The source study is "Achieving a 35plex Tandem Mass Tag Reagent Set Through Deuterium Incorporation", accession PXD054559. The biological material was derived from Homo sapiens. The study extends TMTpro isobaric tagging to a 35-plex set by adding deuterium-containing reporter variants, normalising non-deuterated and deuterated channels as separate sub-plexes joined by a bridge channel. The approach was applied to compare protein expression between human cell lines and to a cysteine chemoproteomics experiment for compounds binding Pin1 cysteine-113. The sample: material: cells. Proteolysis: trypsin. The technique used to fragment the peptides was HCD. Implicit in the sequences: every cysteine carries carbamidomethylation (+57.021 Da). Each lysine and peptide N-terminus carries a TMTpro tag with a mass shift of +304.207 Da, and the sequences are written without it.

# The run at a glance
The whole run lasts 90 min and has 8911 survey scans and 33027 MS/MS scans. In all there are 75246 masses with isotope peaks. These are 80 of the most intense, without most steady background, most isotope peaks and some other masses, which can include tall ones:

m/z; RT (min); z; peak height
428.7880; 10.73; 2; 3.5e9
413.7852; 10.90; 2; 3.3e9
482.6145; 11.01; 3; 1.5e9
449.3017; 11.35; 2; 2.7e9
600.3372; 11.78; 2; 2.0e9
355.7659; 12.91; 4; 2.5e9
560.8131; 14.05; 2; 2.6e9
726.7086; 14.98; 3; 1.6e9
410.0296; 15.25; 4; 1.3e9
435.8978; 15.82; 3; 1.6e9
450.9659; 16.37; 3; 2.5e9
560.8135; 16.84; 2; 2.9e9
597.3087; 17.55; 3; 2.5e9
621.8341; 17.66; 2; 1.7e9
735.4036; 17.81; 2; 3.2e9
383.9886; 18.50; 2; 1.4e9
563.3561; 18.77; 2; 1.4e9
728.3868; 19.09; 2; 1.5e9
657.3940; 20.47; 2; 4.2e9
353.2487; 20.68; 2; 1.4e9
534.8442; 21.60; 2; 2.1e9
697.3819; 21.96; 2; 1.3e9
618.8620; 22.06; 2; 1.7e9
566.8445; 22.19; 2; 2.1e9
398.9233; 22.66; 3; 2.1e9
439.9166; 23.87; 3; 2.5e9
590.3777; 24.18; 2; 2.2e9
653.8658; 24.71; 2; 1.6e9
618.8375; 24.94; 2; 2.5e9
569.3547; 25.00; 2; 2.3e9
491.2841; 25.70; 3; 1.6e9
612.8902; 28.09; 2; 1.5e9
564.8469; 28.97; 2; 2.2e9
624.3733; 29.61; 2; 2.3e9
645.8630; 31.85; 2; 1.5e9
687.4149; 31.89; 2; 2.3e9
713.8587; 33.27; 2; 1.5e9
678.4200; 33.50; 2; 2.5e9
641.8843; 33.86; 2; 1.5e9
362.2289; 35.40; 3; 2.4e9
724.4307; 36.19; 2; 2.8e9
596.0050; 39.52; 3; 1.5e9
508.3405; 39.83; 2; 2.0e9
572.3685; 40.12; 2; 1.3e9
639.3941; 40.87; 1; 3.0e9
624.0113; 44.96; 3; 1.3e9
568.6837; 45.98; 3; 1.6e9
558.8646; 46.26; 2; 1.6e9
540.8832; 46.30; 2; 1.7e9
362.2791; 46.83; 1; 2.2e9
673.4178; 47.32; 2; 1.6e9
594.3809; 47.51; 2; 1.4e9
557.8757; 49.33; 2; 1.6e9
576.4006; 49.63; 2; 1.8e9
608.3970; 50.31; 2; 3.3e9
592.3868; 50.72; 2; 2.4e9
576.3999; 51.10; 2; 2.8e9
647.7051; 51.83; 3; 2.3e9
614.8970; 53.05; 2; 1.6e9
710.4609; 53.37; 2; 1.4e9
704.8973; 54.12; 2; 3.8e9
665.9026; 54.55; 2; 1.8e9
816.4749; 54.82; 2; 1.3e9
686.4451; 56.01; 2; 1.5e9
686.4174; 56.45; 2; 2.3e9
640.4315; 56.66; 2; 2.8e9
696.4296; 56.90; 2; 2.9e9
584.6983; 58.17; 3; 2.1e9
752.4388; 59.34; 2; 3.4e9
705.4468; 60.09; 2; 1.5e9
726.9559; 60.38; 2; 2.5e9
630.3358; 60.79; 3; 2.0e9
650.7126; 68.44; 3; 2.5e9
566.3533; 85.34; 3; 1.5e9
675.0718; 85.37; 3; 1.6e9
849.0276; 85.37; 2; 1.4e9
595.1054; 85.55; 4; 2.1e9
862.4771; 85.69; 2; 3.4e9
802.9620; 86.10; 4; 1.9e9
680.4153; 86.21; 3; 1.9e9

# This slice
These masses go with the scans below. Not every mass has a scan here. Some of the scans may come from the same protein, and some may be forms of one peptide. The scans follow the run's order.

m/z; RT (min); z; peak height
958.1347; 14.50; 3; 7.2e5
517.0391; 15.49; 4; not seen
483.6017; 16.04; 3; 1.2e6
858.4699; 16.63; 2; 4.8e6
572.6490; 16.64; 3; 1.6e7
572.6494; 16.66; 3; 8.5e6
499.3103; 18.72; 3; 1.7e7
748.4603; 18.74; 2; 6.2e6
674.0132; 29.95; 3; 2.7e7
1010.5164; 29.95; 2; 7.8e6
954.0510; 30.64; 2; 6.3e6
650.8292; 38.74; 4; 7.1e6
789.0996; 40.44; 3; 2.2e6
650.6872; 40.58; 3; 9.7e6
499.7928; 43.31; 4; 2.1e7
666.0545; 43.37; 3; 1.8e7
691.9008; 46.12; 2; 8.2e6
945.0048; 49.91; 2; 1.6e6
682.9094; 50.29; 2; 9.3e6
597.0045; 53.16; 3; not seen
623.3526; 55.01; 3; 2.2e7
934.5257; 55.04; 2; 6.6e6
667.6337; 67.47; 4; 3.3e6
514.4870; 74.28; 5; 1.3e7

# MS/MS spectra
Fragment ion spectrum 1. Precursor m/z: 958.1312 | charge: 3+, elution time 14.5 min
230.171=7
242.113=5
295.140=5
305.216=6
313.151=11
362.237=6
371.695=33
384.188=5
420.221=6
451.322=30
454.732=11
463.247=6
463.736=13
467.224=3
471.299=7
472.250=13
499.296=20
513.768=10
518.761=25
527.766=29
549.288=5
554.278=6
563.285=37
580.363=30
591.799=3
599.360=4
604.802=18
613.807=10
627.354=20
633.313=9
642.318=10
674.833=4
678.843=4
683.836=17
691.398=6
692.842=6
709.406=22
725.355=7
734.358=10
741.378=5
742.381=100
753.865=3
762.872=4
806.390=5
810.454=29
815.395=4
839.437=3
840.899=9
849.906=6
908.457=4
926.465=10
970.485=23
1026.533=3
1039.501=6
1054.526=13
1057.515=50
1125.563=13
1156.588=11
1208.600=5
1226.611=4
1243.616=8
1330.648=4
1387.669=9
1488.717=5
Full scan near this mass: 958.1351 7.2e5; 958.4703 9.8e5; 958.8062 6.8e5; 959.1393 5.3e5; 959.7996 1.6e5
First choice: GHQDPSQATGTTGSSVSCTEEK [99%]
Source protein: Protein FAM210B, mitochondrial (FAM210B, Q96KR6)
Peak annotations:
| m/z | ion |
|---|---|
| 295.140 | int. PSQ-H2O |
| 305.216 | intact tag |
| 313.151 | int. PSQ |
| 362.237 | b(1) |
| 371.695 | b(4)++ |
| 384.188 | int. PSQA |
| 420.221 | b(5)++ |
| 451.322 | y(1) |
| 454.732 | b(6)-H2O++ |
| 463.736 | b(6)++ |
| 471.299 | a(2) |
| 499.296 | b(2) |
| 518.761 | b(7)-H2O++ |
| 527.766 | b(7)++ |
| 554.278 | b(8)-H2O++ |
| 563.285 | b(8)++ |
| 580.363 | y(2) |
| 599.360 | a(3) |
| 604.802 | b(9)-H2O++ |
| 613.807 | b(9)++ |
| 627.354 | b(3) |
| 633.313 | b(10)-H2O++ |
| 642.318 | b(10)++ |
| 683.836 | b(11)-H2O++ |
| 691.398 | y(3)-H2O |
| 692.842 | b(11)++ |
| 709.406 | y(3) |
| 725.355 | b(4)-NH3 |
| 734.358 | b(12)-H2O++ |
| 742.381 | b(4) |
| 762.872 | b(13)-H2O++ |
| 806.390 | b(14)-H2O++ |
| 810.454 | y(4) |
| 815.395 | b(14)++ |
| 839.437 | b(5) |
| 849.906 | b(15)-H2O++ |
| 926.465 | b(6) |
| 970.485 | y(5) |
| 1026.533 | a(7) |
| 1039.501 | y(6)-H2O |
| 1054.526 | b(7) |
| 1057.515 | y(6) |
| 1125.563 | b(8) |
| 1156.588 | y(7) |
| 1208.600 | b(9)-H2O |
| 1226.611 | b(9) |
| 1243.616 | y(8) |
| 1330.648 | y(9) |
| 1387.669 | y(10) |
| 1488.717 | y(11) |

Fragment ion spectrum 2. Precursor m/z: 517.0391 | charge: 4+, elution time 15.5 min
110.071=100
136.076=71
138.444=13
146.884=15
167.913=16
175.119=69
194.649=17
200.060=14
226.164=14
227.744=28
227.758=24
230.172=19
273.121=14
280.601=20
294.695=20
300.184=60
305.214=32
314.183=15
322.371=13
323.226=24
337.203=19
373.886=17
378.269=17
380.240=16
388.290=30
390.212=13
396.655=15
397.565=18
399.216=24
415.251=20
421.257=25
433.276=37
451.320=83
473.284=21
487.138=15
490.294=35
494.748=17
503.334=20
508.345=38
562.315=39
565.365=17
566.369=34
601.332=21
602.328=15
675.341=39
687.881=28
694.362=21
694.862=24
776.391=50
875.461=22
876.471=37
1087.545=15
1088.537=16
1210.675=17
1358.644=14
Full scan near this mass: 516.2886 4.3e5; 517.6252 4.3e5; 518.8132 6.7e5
First choice: unassigned

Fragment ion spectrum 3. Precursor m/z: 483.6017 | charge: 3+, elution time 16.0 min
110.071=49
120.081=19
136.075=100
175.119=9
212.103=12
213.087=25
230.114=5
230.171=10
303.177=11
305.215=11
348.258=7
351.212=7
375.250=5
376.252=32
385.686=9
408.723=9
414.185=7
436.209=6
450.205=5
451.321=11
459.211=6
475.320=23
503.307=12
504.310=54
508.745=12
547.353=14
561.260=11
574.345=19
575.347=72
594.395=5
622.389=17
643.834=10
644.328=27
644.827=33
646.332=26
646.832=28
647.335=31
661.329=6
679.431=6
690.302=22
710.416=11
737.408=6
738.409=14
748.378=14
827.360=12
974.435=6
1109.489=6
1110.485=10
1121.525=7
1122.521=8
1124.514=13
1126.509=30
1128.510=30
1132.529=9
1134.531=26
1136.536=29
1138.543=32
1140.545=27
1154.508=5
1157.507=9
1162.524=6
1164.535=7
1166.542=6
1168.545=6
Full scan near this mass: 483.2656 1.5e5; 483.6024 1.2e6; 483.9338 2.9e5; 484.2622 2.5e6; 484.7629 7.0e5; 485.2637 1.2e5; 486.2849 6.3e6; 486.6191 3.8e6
First choice: AQEDEVK with a sodium ion in place of a proton (+21.982 Da); the site is not settled [40%]
Source protein: Sec1 family domain-containing protein 1 (SCFD1, Q8WVM8), if the peptide is right
Peak annotations:
| m/z | ion |
|---|---|
| 305.215 | intact tag |
| 348.258 | a(1) |
| 351.212 | y(3)++ |
| 376.252 | b(1) |
| 408.723 | y(4)++ |
| 451.321 | y(1) |
| 504.310 | b(2) |
| 748.378 | b(4) |

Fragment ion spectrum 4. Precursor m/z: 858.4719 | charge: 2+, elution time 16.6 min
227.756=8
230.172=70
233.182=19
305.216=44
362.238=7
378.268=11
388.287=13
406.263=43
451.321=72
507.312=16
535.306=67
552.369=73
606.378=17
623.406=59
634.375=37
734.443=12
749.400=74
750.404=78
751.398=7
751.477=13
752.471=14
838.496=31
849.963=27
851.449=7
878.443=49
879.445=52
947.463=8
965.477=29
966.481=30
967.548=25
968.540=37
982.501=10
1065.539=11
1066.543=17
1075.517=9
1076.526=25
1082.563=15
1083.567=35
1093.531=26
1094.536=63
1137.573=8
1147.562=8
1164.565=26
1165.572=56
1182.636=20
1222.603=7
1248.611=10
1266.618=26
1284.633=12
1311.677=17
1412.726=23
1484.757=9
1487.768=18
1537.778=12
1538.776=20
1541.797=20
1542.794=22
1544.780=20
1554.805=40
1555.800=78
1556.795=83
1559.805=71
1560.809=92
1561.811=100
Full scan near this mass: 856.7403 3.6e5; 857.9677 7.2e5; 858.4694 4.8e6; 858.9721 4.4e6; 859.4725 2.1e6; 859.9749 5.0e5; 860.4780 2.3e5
First choice: TEVDESQATK [99%]
Source protein: Disks large-associated protein 5 (DLGAP5, Q15398)
Peak annotations:
| m/z | ion |
|---|---|
| 305.216 | intact tag |
| 378.268 | a(1) |
| 406.263 | b(1) |
| 451.321 | y(1) |
| 507.312 | a(2) |
| 535.306 | b(2) |
| 552.369 | y(2) |
| 606.378 | a(3) |
| 623.406 | y(3) |
| 634.375 | b(3) |
| 734.443 | y(4)-NH3 |
| 749.400 | b(4) |
| 838.496 | y(5) |
| 849.963 | precursor-NH3++ |
| 878.443 | b(5) |
| 879.445 | b(5) isotope |
| 947.463 | b(6)-H2O |
| 965.477 | b(6) |
| 966.481 | b(6) isotope |
| 967.548 | y(6) |
| 1065.539 | y(7)-NH3 |
| 1075.517 | b(7)-H2O |
| 1082.563 | y(7) |
| 1093.531 | b(7) |
| 1164.565 | b(8) |

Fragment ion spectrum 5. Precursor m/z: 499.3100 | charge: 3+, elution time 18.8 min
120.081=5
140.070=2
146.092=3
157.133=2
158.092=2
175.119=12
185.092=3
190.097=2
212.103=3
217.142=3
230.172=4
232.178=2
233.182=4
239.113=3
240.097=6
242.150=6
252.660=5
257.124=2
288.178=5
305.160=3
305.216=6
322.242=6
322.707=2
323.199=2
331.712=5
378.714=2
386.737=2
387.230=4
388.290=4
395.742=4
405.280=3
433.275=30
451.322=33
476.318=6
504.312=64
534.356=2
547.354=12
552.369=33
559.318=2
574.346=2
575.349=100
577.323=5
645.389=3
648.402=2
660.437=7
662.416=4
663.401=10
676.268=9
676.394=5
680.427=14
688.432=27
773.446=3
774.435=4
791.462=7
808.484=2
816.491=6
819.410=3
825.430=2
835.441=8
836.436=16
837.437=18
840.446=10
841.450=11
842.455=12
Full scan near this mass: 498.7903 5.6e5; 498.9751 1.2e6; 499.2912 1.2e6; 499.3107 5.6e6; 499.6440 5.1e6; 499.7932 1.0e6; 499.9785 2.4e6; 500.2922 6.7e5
First choice: QAALQQTK [99%]
Source protein: Nuclear factor NF-kappa-B p105 subunit (NFKB1, P19838)
Peak annotations:
| m/z | ion |
|---|---|
| 242.150 | int. LQ |
| 257.124 | int. QQ |
| 305.216 | intact tag |
| 331.712 | y(3)-H2O++ |
| 395.742 | y(4)-H2O++ |
| 405.280 | a(1) |
| 433.275 | b(1) |
| 451.322 | y(1) |
| 476.318 | a(2) |
| 504.312 | b(2) |
| 534.356 | y(2)-H2O |
| 547.354 | a(3) |
| 552.369 | y(2) |
| 575.349 | b(3) |
| 660.437 | a(4) |
| 662.416 | y(3)-H2O |
| 663.401 | y(3)-NH3 |
| 680.427 | y(3) |
| 688.432 | b(4) |
| 791.462 | y(4)-NH3 |
| 808.484 | y(4) |
| 816.491 | b(5) |

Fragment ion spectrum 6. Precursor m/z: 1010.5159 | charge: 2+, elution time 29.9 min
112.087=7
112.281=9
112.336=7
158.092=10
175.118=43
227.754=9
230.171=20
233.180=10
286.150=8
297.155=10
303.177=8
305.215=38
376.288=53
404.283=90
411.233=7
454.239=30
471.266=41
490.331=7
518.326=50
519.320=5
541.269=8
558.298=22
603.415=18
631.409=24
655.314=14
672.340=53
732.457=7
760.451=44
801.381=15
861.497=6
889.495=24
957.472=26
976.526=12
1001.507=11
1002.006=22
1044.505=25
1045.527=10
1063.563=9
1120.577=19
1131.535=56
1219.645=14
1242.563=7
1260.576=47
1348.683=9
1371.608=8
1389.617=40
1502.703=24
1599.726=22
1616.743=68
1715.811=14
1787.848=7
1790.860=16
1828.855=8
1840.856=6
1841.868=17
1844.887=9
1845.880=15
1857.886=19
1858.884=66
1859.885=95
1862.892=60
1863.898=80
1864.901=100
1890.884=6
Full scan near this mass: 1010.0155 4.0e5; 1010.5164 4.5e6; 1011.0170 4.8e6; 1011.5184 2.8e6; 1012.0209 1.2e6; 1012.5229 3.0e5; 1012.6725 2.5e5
First choice: VNLEESSGVENSPAGAR [99%]
Source protein: Sec1 family domain-containing protein 1 (SCFD1, Q8WVM8)
Peak annotations:
| m/z | ion |
|---|---|
| 112.087 | Imm-R-NH3 |
| 158.092 | y(1)-NH3 |
| 175.118 | y(1) |
| 286.150 | y(3)-NH3 |
| 297.155 | int. PAGA |
| 303.177 | y(3) |
| 305.215 | intact tag |
| 376.288 | a(1) |
| 404.283 | b(1) |
| 454.239 | y(5)-NH3 |
| 471.266 | y(5) |
| 490.331 | a(2) |
| 518.326 | b(2) |
| 541.269 | y(6)-NH3 |
| 558.298 | y(6) |
| 603.415 | a(3) |
| 631.409 | b(3) |
| 655.314 | y(7)-NH3 |
| 672.340 | y(7) |
| 732.457 | a(4) |
| 760.451 | b(4) |
| 801.381 | y(8) |
| 861.497 | a(5) |
| 889.495 | b(5) |
| 957.472 | y(10) |
| 976.526 | b(6) |
| 1001.507 | precursor-H2O++ |
| 1002.006 | precursor-NH3++ |
| 1044.505 | y(11) |
| 1063.563 | b(7) |
| 1120.577 | b(8) |
| 1131.535 | y(12) |
| 1219.645 | b(9) |
| 1242.563 | y(13)-H2O |
| 1260.576 | y(13) |
| 1348.683 | b(10) |
| 1371.608 | y(14)-H2O |
| 1389.617 | y(14) |
| 1502.703 | y(15) |
| 1599.726 | y(16)-NH3 |
| 1616.743 | y(16) |

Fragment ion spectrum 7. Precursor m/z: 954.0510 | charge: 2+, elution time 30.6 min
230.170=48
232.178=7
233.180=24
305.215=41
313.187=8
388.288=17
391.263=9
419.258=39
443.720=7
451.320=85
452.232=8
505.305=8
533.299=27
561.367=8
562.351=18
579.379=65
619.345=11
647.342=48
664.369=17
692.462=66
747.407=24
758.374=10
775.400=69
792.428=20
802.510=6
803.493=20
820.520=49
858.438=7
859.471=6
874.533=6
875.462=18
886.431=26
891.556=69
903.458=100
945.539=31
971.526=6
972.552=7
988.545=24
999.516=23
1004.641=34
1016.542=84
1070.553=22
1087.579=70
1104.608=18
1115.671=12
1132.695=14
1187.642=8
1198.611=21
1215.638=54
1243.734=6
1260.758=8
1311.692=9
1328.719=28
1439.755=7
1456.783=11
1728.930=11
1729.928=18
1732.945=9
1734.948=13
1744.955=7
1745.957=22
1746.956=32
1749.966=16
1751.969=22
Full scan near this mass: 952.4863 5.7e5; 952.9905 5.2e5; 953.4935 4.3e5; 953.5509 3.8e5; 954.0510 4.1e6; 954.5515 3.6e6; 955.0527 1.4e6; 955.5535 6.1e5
First choice: NNNQQLAQLQK [99%]
Source protein: Nck-associated protein 1 (NCKAP1, Q9Y2A7)
Peak annotations:
| m/z | ion |
|---|---|
| 305.215 | intact tag |
| 313.187 | int. QLA |
| 391.263 | a(1) |
| 419.258 | b(1) |
| 451.320 | y(1) |
| 505.305 | a(2) |
| 533.299 | b(2) |
| 561.367 | y(2)-H2O |
| 562.351 | y(2)-NH3 |
| 579.379 | y(2) |
| 619.345 | a(3) |
| 647.342 | b(3) |
| 692.462 | y(3) |
| 747.407 | a(4) |
| 758.374 | b(4)-NH3 |
| 775.400 | b(4) |
| 802.510 | y(4)-H2O |
| 803.493 | y(4)-NH3 |
| 820.520 | y(4) |
| 874.533 | y(5)-NH3 |
| 875.462 | a(5) |
| 886.431 | b(5)-NH3 |
| 891.556 | y(5) |
| 903.458 | b(5) |
| 945.539 | precursor-NH3++ |
| 988.545 | a(6) |
| 999.516 | b(6)-NH3 |
| 1004.641 | y(6) |
| 1016.542 | b(6) |
| 1070.553 | b(7)-NH3 |
| 1087.579 | b(7) |
| 1115.671 | y(7)-NH3 |
| 1132.695 | y(7) |
| 1187.642 | a(8) |
| 1198.611 | b(8)-NH3 |
| 1215.638 | b(8) |
| 1243.734 | y(8)-NH3 |
| 1260.758 | y(8) |
| 1311.692 | b(9)-NH3 |
| 1328.719 | b(9) |
| 1439.755 | b(10)-NH3 |
| 1456.783 | b(10) |

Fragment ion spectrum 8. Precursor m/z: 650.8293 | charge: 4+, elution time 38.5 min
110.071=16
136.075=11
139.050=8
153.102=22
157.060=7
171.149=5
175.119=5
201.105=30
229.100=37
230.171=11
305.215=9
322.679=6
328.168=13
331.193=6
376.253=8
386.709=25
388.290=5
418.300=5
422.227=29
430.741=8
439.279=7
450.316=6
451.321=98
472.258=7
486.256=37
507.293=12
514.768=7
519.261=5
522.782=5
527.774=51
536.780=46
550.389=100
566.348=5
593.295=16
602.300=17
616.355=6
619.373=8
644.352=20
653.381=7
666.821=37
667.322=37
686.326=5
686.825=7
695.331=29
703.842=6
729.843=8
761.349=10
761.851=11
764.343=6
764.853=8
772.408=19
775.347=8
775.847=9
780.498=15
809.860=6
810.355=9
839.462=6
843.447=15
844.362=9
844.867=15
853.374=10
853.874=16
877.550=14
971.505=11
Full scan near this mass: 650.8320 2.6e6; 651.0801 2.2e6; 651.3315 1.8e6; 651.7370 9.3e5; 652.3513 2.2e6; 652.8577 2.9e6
First choice: AMHQAQTMEGCSSPMVVK [99%]
Source protein: CUGBP Elav-like family member 1 (CELF1, Q92879)
Peak annotations:
| m/z | ion |
|---|---|
| 110.071 | Imm-H |
| 201.105 | int. PM-CO |
| 229.100 | int. PM |
| 305.215 | intact tag |
| 322.679 | b(3)++ |
| 328.168 | int. PMV |
| 376.253 | b(1) |
| 386.709 | b(4)++ |
| 422.227 | b(5)++ |
| 439.279 | y(5)++ |
| 451.321 | y(1) |
| 486.256 | b(6)++ |
| 507.293 | b(2) |
| 527.774 | b(7)-H2O++ |
| 536.780 | b(7)++ |
| 550.389 | y(2) |
| 593.295 | b(8)-H2O++ |
| 602.300 | b(8)++ |
| 616.355 | a(3) |
| 644.352 | b(3) |
| 666.821 | b(9)++ |
| 667.322 | b(9)++ isotope |
| 686.326 | b(10)-H2O++ |
| 686.825 | b(10)-NH3++ |
| 695.331 | b(10)++ |
| 772.408 | b(4) |
| 775.347 | b(11)++ |
| 775.847 | b(11)++ isotope |
| 780.498 | y(4) |
| 809.860 | b(12)-H2O++ |
| 810.355 | b(12)-NH3++ |
| 843.447 | b(5) |
| 853.374 | b(13)-H2O++ |
| 853.874 | b(13)-NH3++ |
| 877.550 | y(5) |
| 971.505 | b(6) |

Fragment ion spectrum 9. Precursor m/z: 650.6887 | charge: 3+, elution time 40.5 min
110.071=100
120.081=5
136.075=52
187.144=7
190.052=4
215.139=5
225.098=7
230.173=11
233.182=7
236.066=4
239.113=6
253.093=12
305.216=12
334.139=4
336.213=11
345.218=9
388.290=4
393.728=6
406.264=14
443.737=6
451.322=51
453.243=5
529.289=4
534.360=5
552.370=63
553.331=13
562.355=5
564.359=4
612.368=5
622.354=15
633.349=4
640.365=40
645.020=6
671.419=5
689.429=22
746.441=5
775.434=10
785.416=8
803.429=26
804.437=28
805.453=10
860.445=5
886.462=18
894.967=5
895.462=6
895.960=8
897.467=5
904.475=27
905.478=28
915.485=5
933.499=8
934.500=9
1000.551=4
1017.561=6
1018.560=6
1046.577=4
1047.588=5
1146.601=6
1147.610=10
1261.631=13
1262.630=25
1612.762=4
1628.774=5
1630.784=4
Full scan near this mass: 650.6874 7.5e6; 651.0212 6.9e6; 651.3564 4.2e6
First choice: TFSYTLEDHTK [99%]
Source protein: Kelch-like ECH-associated protein 1 (KEAP1, Q14145)
Peak annotations:
| m/z | ion |
|---|---|
| 110.071 | Imm-H |
| 120.081 | Imm-F |
| 136.075 | Imm-Y |
| 187.144 | int. TL-CO |
| 215.139 | int. TL |
| 225.098 | int. DH-CO |
| 239.113 | int. HT |
| 253.093 | int. DH |
| 305.216 | intact tag |
| 336.213 | y(3)-H2O++ |
| 345.218 | y(3)++ |
| 393.728 | y(4)-H2O++ |
| 406.264 | b(1) |
| 451.322 | y(1) |
| 534.360 | y(2)-H2O |
| 552.370 | y(2) |
| 553.331 | b(2) |
| 612.368 | a(3) |
| 622.354 | b(3)-H2O |
| 640.365 | b(3) |
| 671.419 | y(3)-H2O |
| 689.429 | y(3) |
| 775.434 | a(4) |
| 785.416 | b(4)-H2O |
| 803.429 | b(4) |
| 886.462 | b(5)-H2O |
| 904.475 | b(5) |
| 905.478 | b(5) isotope |
| 915.485 | y(5)-H2O |
| 933.499 | y(5) |
| 934.500 | y(5) isotope |
| 1017.561 | b(6) |
| 1018.560 | b(6) isotope |
| 1046.577 | y(6) |
| 1047.588 | y(6) isotope |
| 1146.601 | b(7) |
| 1261.631 | b(8) |

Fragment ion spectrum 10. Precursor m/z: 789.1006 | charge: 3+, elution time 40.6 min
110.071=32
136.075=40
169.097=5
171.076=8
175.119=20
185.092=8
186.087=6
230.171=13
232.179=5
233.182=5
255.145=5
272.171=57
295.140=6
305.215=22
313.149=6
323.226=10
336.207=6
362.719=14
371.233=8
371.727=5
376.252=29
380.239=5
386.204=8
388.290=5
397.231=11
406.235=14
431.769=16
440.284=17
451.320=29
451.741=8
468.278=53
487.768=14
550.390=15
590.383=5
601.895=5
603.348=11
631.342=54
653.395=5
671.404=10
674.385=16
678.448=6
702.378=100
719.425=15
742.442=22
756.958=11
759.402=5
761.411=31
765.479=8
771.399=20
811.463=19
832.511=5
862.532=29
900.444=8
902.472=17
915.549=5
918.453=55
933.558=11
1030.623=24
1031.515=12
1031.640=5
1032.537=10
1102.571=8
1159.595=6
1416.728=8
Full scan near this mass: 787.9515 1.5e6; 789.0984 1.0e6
First choice: APPTACYAGAAPAPSQVK [99%]
Source protein: CCAAT/enhancer-binding protein beta (CEBPB, P17676)
Peak annotations:
| m/z | ion |
|---|---|
| 136.075 | Imm-Y |
| 295.140 | int. PSQ-H2O |
| 305.215 | intact tag |
| 313.149 | int. PSQ |
| 376.252 | b(1) |
| 431.769 | y(5)++ |
| 451.320 | y(1) |
| 550.390 | y(2) |
| 653.395 | b(4)-H2O |
| 671.404 | b(4) |
| 678.448 | y(3) |
| 742.442 | b(5) |
| 765.479 | y(4) |
| 862.532 | y(5) |
| 902.472 | b(6) |
| 1030.623 | y(7) |

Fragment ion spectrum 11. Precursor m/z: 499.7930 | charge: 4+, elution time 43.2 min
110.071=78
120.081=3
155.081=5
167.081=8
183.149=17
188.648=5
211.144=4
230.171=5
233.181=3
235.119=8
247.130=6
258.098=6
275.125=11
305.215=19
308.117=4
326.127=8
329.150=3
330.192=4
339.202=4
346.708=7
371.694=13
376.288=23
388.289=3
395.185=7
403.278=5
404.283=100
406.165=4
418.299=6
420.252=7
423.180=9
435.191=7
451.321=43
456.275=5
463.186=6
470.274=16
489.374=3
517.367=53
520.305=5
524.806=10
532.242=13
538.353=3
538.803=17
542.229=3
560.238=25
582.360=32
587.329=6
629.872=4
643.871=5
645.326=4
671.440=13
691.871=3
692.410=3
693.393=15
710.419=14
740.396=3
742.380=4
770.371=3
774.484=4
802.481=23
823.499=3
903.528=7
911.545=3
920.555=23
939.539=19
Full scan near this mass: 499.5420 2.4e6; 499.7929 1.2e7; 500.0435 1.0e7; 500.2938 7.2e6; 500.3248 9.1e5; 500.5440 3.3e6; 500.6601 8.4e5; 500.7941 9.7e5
First choice: VLPGMHHPIQMK [99%]
Source protein: CUGBP Elav-like family member 1 (CELF1, Q92879)
Peak annotations:
| m/z | ion |
|---|---|
| 110.071 | Imm-H |
| 155.081 | int. PG |
| 183.149 | int. LP-CO |
| 211.144 | int. LP |
| 235.119 | int. HP |
| 247.130 | int. HH-CO |
| 275.125 | int. HH |
| 305.215 | intact tag |
| 326.127 | int. GMH |
| 339.202 | int. PIQ |
| 376.288 | a(1) |
| 404.283 | b(1) |
| 406.165 | int. MHH |
| 423.180 | int. PGMH |
| 451.321 | y(1) |
| 463.186 | int. GMHH |
| 470.274 | b(6)++ |
| 489.374 | a(2) |
| 517.367 | b(2) |
| 538.803 | b(7)++ |
| 560.238 | int. PGMHH |
| 582.360 | y(2) |
| 587.329 | b(8)++ |
| 643.871 | b(9)++ |
| 671.440 | b(4) |
| 691.871 | y(9)++ |
| 692.410 | y(3)-H2O |
| 693.393 | y(3)-NH3 |
| 710.419 | y(3) |
| 740.396 | y(10)++ |
| 774.484 | a(5) |
| 802.481 | b(5) |
| 823.499 | y(4) |
| 903.528 | y(5)-NH3 |
| 911.545 | a(6) |
| 920.555 | y(5) |
| 939.539 | b(6) |

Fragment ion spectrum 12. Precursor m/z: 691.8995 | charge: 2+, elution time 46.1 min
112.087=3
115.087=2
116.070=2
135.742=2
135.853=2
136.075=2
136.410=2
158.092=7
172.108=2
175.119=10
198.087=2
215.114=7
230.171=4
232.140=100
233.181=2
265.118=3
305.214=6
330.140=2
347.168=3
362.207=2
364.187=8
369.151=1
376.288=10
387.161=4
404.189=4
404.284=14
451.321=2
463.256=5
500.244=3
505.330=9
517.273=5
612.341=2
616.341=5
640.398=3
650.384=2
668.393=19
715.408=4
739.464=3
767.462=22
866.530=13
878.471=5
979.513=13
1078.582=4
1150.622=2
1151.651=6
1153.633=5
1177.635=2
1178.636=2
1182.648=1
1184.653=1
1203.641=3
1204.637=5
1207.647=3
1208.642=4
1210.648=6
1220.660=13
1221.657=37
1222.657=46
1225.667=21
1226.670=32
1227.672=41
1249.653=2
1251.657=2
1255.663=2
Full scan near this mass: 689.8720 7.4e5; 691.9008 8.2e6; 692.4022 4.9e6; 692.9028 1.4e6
First choice: VTYVVIGDGR [99%]
Source protein: Protein phosphatase EYA3 (EYA3, Q99504)
Peak annotations:
| m/z | ion |
|---|---|
| 112.087 | Imm-R-NH3 |
| 136.075 | Imm-Y |
| 158.092 | y(1)-NH3 |
| 175.119 | y(1) |
| 215.114 | y(2)-NH3 |
| 232.140 | y(2) |
| 265.118 | int. TY |
| 305.214 | intact tag |
| 330.140 | y(3)-NH3 |
| 347.168 | y(3) |
| 362.207 | int. YVV |
| 364.187 | int. TYV |
| 376.288 | a(1) |
| 387.161 | y(4)-NH3 |
| 404.189 | y(4) |
| 404.284 | b(1) |
| 463.256 | int. TYVV |
| 500.244 | y(5)-NH3 |
| 505.330 | b(2) |
| 517.273 | y(5) |
| 616.341 | y(6) |
| 640.398 | a(3) |
| 650.384 | b(3)-H2O |
| 668.393 | b(3) |
| 715.408 | y(7) |
| 739.464 | a(4) |
| 767.462 | b(4) |
| 866.530 | b(5) |
| 878.471 | y(8) |
| 979.513 | y(9) |

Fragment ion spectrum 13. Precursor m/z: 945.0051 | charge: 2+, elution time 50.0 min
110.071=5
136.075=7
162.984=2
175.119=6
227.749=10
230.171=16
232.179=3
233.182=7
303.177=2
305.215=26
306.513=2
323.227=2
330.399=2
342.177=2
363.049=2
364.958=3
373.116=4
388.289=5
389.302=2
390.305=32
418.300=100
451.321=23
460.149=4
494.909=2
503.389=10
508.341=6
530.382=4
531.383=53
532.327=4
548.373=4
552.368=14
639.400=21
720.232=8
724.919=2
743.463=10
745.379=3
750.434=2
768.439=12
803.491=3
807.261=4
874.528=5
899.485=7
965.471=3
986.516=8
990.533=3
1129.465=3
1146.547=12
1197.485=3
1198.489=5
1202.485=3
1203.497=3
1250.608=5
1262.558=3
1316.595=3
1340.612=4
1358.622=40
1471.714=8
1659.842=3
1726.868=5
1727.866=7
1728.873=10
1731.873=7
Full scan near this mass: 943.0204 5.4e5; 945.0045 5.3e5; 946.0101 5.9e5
First choice: IIPDCSMESTK [99%]
Source protein: Upstream stimulatory factor 1 (USF1, P22415)
Peak annotations:
| m/z | ion |
|---|---|
| 305.215 | intact tag |
| 373.116 | int. PDC |
| 390.305 | a(1) |
| 418.300 | b(1) |
| 451.321 | y(1) |
| 460.149 | int. PDCS |
| 503.389 | a(2) |
| 531.383 | b(2) |
| 552.368 | y(2) |
| 639.400 | y(3) |
| 720.232 | int. PDCSME |
| 743.463 | b(4) |
| 750.434 | y(4)-H2O |
| 768.439 | y(4) |
| 899.485 | y(5) |
| 986.516 | y(6) |
| 990.533 | b(6) |
| 1146.547 | y(7) |
| 1250.608 | b(8) |
| 1340.612 | y(9)-H2O |
| 1358.622 | y(9) |
| 1471.714 | y(10) |

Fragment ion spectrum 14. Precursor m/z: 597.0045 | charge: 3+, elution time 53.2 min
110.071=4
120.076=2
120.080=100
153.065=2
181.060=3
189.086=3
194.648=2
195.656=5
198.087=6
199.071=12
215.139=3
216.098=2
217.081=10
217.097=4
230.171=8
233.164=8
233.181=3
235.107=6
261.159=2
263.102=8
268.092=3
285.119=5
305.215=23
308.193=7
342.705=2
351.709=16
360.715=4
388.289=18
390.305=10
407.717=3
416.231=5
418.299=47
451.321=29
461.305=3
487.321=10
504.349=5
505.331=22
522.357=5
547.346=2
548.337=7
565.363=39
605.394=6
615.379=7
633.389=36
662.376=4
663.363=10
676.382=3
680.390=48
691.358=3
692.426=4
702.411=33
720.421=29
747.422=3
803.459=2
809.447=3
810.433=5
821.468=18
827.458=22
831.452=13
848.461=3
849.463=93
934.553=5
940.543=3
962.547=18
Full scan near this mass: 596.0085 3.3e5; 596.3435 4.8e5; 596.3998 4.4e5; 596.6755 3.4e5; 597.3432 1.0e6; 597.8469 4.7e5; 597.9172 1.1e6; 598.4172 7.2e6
First choice: ISQSELFDNK [99%]
Source protein: Disks large-associated protein 5 (DLGAP5, Q15398)
Peak annotations:
| m/z | ion |
|---|---|
| 120.080 | Imm-F |
| 189.086 | int. SE-CO |
| 198.087 | int. SQ-H2O |
| 199.071 | int. SE-H2O |
| 216.098 | int. SQ |
| 217.081 | int. SE |
| 233.164 | int. LF-CO |
| 235.107 | int. FD-CO |
| 261.159 | int. LF |
| 263.102 | int. FD |
| 305.215 | intact tag |
| 390.305 | a(1) |
| 418.299 | b(1) |
| 451.321 | y(1) |
| 487.321 | b(2)-H2O |
| 505.331 | b(2) |
| 548.337 | y(2)-NH3 |
| 565.363 | y(2) |
| 605.394 | a(3) |
| 615.379 | b(3)-H2O |
| 633.389 | b(3) |
| 662.376 | y(3)-H2O |
| 663.363 | y(3)-NH3 |
| 680.390 | y(3) |
| 692.426 | a(4) |
| 702.411 | b(4)-H2O |
| 720.421 | b(4) |
| 809.447 | y(4)-H2O |
| 810.433 | y(4)-NH3 |
| 821.468 | a(5) |
| 827.458 | y(4) |
| 831.452 | b(5)-H2O |
| 849.463 | b(5) |
| 934.553 | a(6) |
| 940.543 | y(5) |
| 962.547 | b(6) |

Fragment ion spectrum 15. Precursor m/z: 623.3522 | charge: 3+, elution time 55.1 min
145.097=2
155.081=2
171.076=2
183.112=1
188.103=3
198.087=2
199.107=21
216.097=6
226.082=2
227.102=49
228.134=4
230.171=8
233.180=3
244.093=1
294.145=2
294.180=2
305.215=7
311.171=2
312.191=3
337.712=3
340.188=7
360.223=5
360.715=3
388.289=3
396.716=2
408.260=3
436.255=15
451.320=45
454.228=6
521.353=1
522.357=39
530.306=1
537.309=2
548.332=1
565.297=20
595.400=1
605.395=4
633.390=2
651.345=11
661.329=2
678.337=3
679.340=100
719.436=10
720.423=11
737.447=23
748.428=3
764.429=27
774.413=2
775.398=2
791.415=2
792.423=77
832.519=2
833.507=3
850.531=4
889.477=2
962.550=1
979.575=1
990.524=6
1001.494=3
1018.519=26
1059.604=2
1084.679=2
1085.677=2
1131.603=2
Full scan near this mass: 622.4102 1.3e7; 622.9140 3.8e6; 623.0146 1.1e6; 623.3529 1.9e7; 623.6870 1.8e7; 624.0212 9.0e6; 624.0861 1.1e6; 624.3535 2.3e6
First choice: MENLPEINTAK [99%]
Source protein: Disks large-associated protein 5 (DLGAP5, Q15398)
Peak annotations:
| m/z | ion |
|---|---|
| 188.103 | int. NT-CO |
| 198.087 | int. NT-H2O |
| 199.107 | int. PE-CO |
| 216.097 | int. NT |
| 226.082 | int. EN-H2O |
| 227.102 | int. PE |
| 228.134 | int. NL |
| 244.093 | int. EN |
| 305.215 | intact tag |
| 340.188 | int. LPE |
| 360.223 | y(4)-H2O++ |
| 360.715 | y(4)-NH3++ |
| 408.260 | a(1) |
| 436.255 | b(1) |
| 451.320 | y(1) |
| 454.228 | int. ENLP |
| 522.357 | y(2) |
| 530.306 | y(7)-NH3++ |
| 565.297 | b(2) |
| 605.395 | y(3)-H2O |
| 651.345 | a(3) |
| 661.329 | b(3)-H2O |
| 679.340 | b(3) |
| 719.436 | y(4)-H2O |
| 720.423 | y(4)-NH3 |
| 737.447 | y(4) |
| 764.429 | a(4) |
| 774.413 | b(4)-H2O |
| 775.398 | b(4)-NH3 |
| 792.423 | b(4) |
| 832.519 | y(5)-H2O |
| 833.507 | y(5)-NH3 |
| 850.531 | y(5) |
| 889.477 | b(5) |
| 962.550 | y(6)-NH3 |
| 979.575 | y(6) |
| 990.524 | a(6) |
| 1001.494 | b(6)-NH3 |
| 1018.519 | b(6) |
| 1059.604 | y(7)-NH3 |
| 1131.603 | b(7) |

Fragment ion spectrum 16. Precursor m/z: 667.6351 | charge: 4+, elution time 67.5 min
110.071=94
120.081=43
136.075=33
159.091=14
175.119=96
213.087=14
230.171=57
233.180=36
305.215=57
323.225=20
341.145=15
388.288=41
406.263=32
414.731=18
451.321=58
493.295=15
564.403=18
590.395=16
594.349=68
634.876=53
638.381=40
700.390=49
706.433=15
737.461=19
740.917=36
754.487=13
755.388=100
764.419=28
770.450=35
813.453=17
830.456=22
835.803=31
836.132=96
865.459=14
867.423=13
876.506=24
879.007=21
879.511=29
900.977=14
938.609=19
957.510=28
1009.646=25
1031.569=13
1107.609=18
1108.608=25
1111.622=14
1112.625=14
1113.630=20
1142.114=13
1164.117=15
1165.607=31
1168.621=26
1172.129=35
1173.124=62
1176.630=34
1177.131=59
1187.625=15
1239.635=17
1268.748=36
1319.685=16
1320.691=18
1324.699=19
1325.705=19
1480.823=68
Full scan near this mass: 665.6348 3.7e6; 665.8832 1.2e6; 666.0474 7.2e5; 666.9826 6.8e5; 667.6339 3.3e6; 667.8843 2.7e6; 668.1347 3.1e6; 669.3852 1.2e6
First choice: TSFDKPDQMAALFKR [99%]
Source protein: Nck-associated protein 1 (NCKAP1, Q9Y2A7)
Peak annotations:
| m/z | ion |
|---|---|
| 120.081 | Imm-F |
| 175.119 | y(1) |
| 305.215 | intact tag |
| 341.145 | int. PDQ |
| 406.263 | b(1) |
| 493.295 | b(2) |
| 590.395 | y(2)-NH3 |
| 594.349 | b(5)++ |
| 634.876 | y(8)++ |
| 638.381 | y(11)+++ |
| 700.390 | b(7)++ |
| 737.461 | y(3)-NH3 |
| 740.917 | y(10)++ |
| 754.487 | y(3) |
| 755.388 | b(4) |
| 764.419 | b(8)++ |
| 865.459 | b(10)++ |
| 900.977 | b(11)++ |
| 938.609 | y(5) |
| 957.510 | b(12)++ |
| 1009.646 | y(6) |
| 1268.748 | y(8) |
| 1480.823 | y(10) |

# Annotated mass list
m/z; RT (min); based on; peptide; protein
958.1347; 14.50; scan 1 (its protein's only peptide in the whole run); GHQDPSQATGTTGSSVSCTEEK; FAM210B (rests on one peptide)
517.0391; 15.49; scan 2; unassigned; -
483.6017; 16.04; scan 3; AQEDEVK, carrying a sodium ion in place of a proton (+21.982 Da) at an undetermined site (only a guess); SCFD1, if the peptide is right
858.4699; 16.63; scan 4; TEVDESQATK; DLGAP5
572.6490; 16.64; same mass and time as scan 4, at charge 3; TEVDESQATK; DLGAP5
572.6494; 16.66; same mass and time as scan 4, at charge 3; TEVDESQATK; DLGAP5
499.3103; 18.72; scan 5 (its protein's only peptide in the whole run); QAALQQTK; NFKB1 (rests on one peptide)
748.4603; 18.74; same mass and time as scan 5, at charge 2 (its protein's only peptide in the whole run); QAALQQTK; NFKB1 (rests on one peptide)
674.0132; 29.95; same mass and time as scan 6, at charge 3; VNLEESSGVENSPAGAR; SCFD1
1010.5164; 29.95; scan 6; VNLEESSGVENSPAGAR; SCFD1
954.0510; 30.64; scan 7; NNNQQLAQLQK; NCKAP1
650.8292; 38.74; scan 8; AMHQAQTMEGCSSPMVVK; CELF1
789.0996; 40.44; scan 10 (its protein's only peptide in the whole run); APPTACYAGAAPAPSQVK; CEBPB (rests on one peptide)
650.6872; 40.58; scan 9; TFSYTLEDHTK; KEAP1
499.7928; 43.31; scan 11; VLPGMHHPIQMK; CELF1
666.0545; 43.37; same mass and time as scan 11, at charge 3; VLPGMHHPIQMK; CELF1
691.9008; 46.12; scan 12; VTYVVIGDGR; EYA3
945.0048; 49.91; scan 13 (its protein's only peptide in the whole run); IIPDCSMESTK; USF1 (rests on one peptide)
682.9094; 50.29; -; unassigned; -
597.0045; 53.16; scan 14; ISQSELFDNK; DLGAP5
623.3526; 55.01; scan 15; MENLPEINTAK; DLGAP5
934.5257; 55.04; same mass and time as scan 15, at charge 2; MENLPEINTAK; DLGAP5
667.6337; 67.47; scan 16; TSFDKPDQMAALFKR; NCKAP1
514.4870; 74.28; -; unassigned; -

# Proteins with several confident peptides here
- Scans 4, 14 and 15: 3 peptides of Disks large-associated protein 5 (DLGAP5, Q15398). These scans cover residues 290-300, 348-357 and 786-795 of its 846 residues.
- Scans 7 and 16: 2 peptides of Nck-associated protein 1 (NCKAP1, Q9Y2A7). These scans cover residues 71-81 and 882-896 of its 1128 residues.
- Scans 8 and 11: 2 peptides of CUGBP Elav-like family member 1 (CELF1, Q92879). These scans cover residues 84-95 and 167-184 of its 486 residues.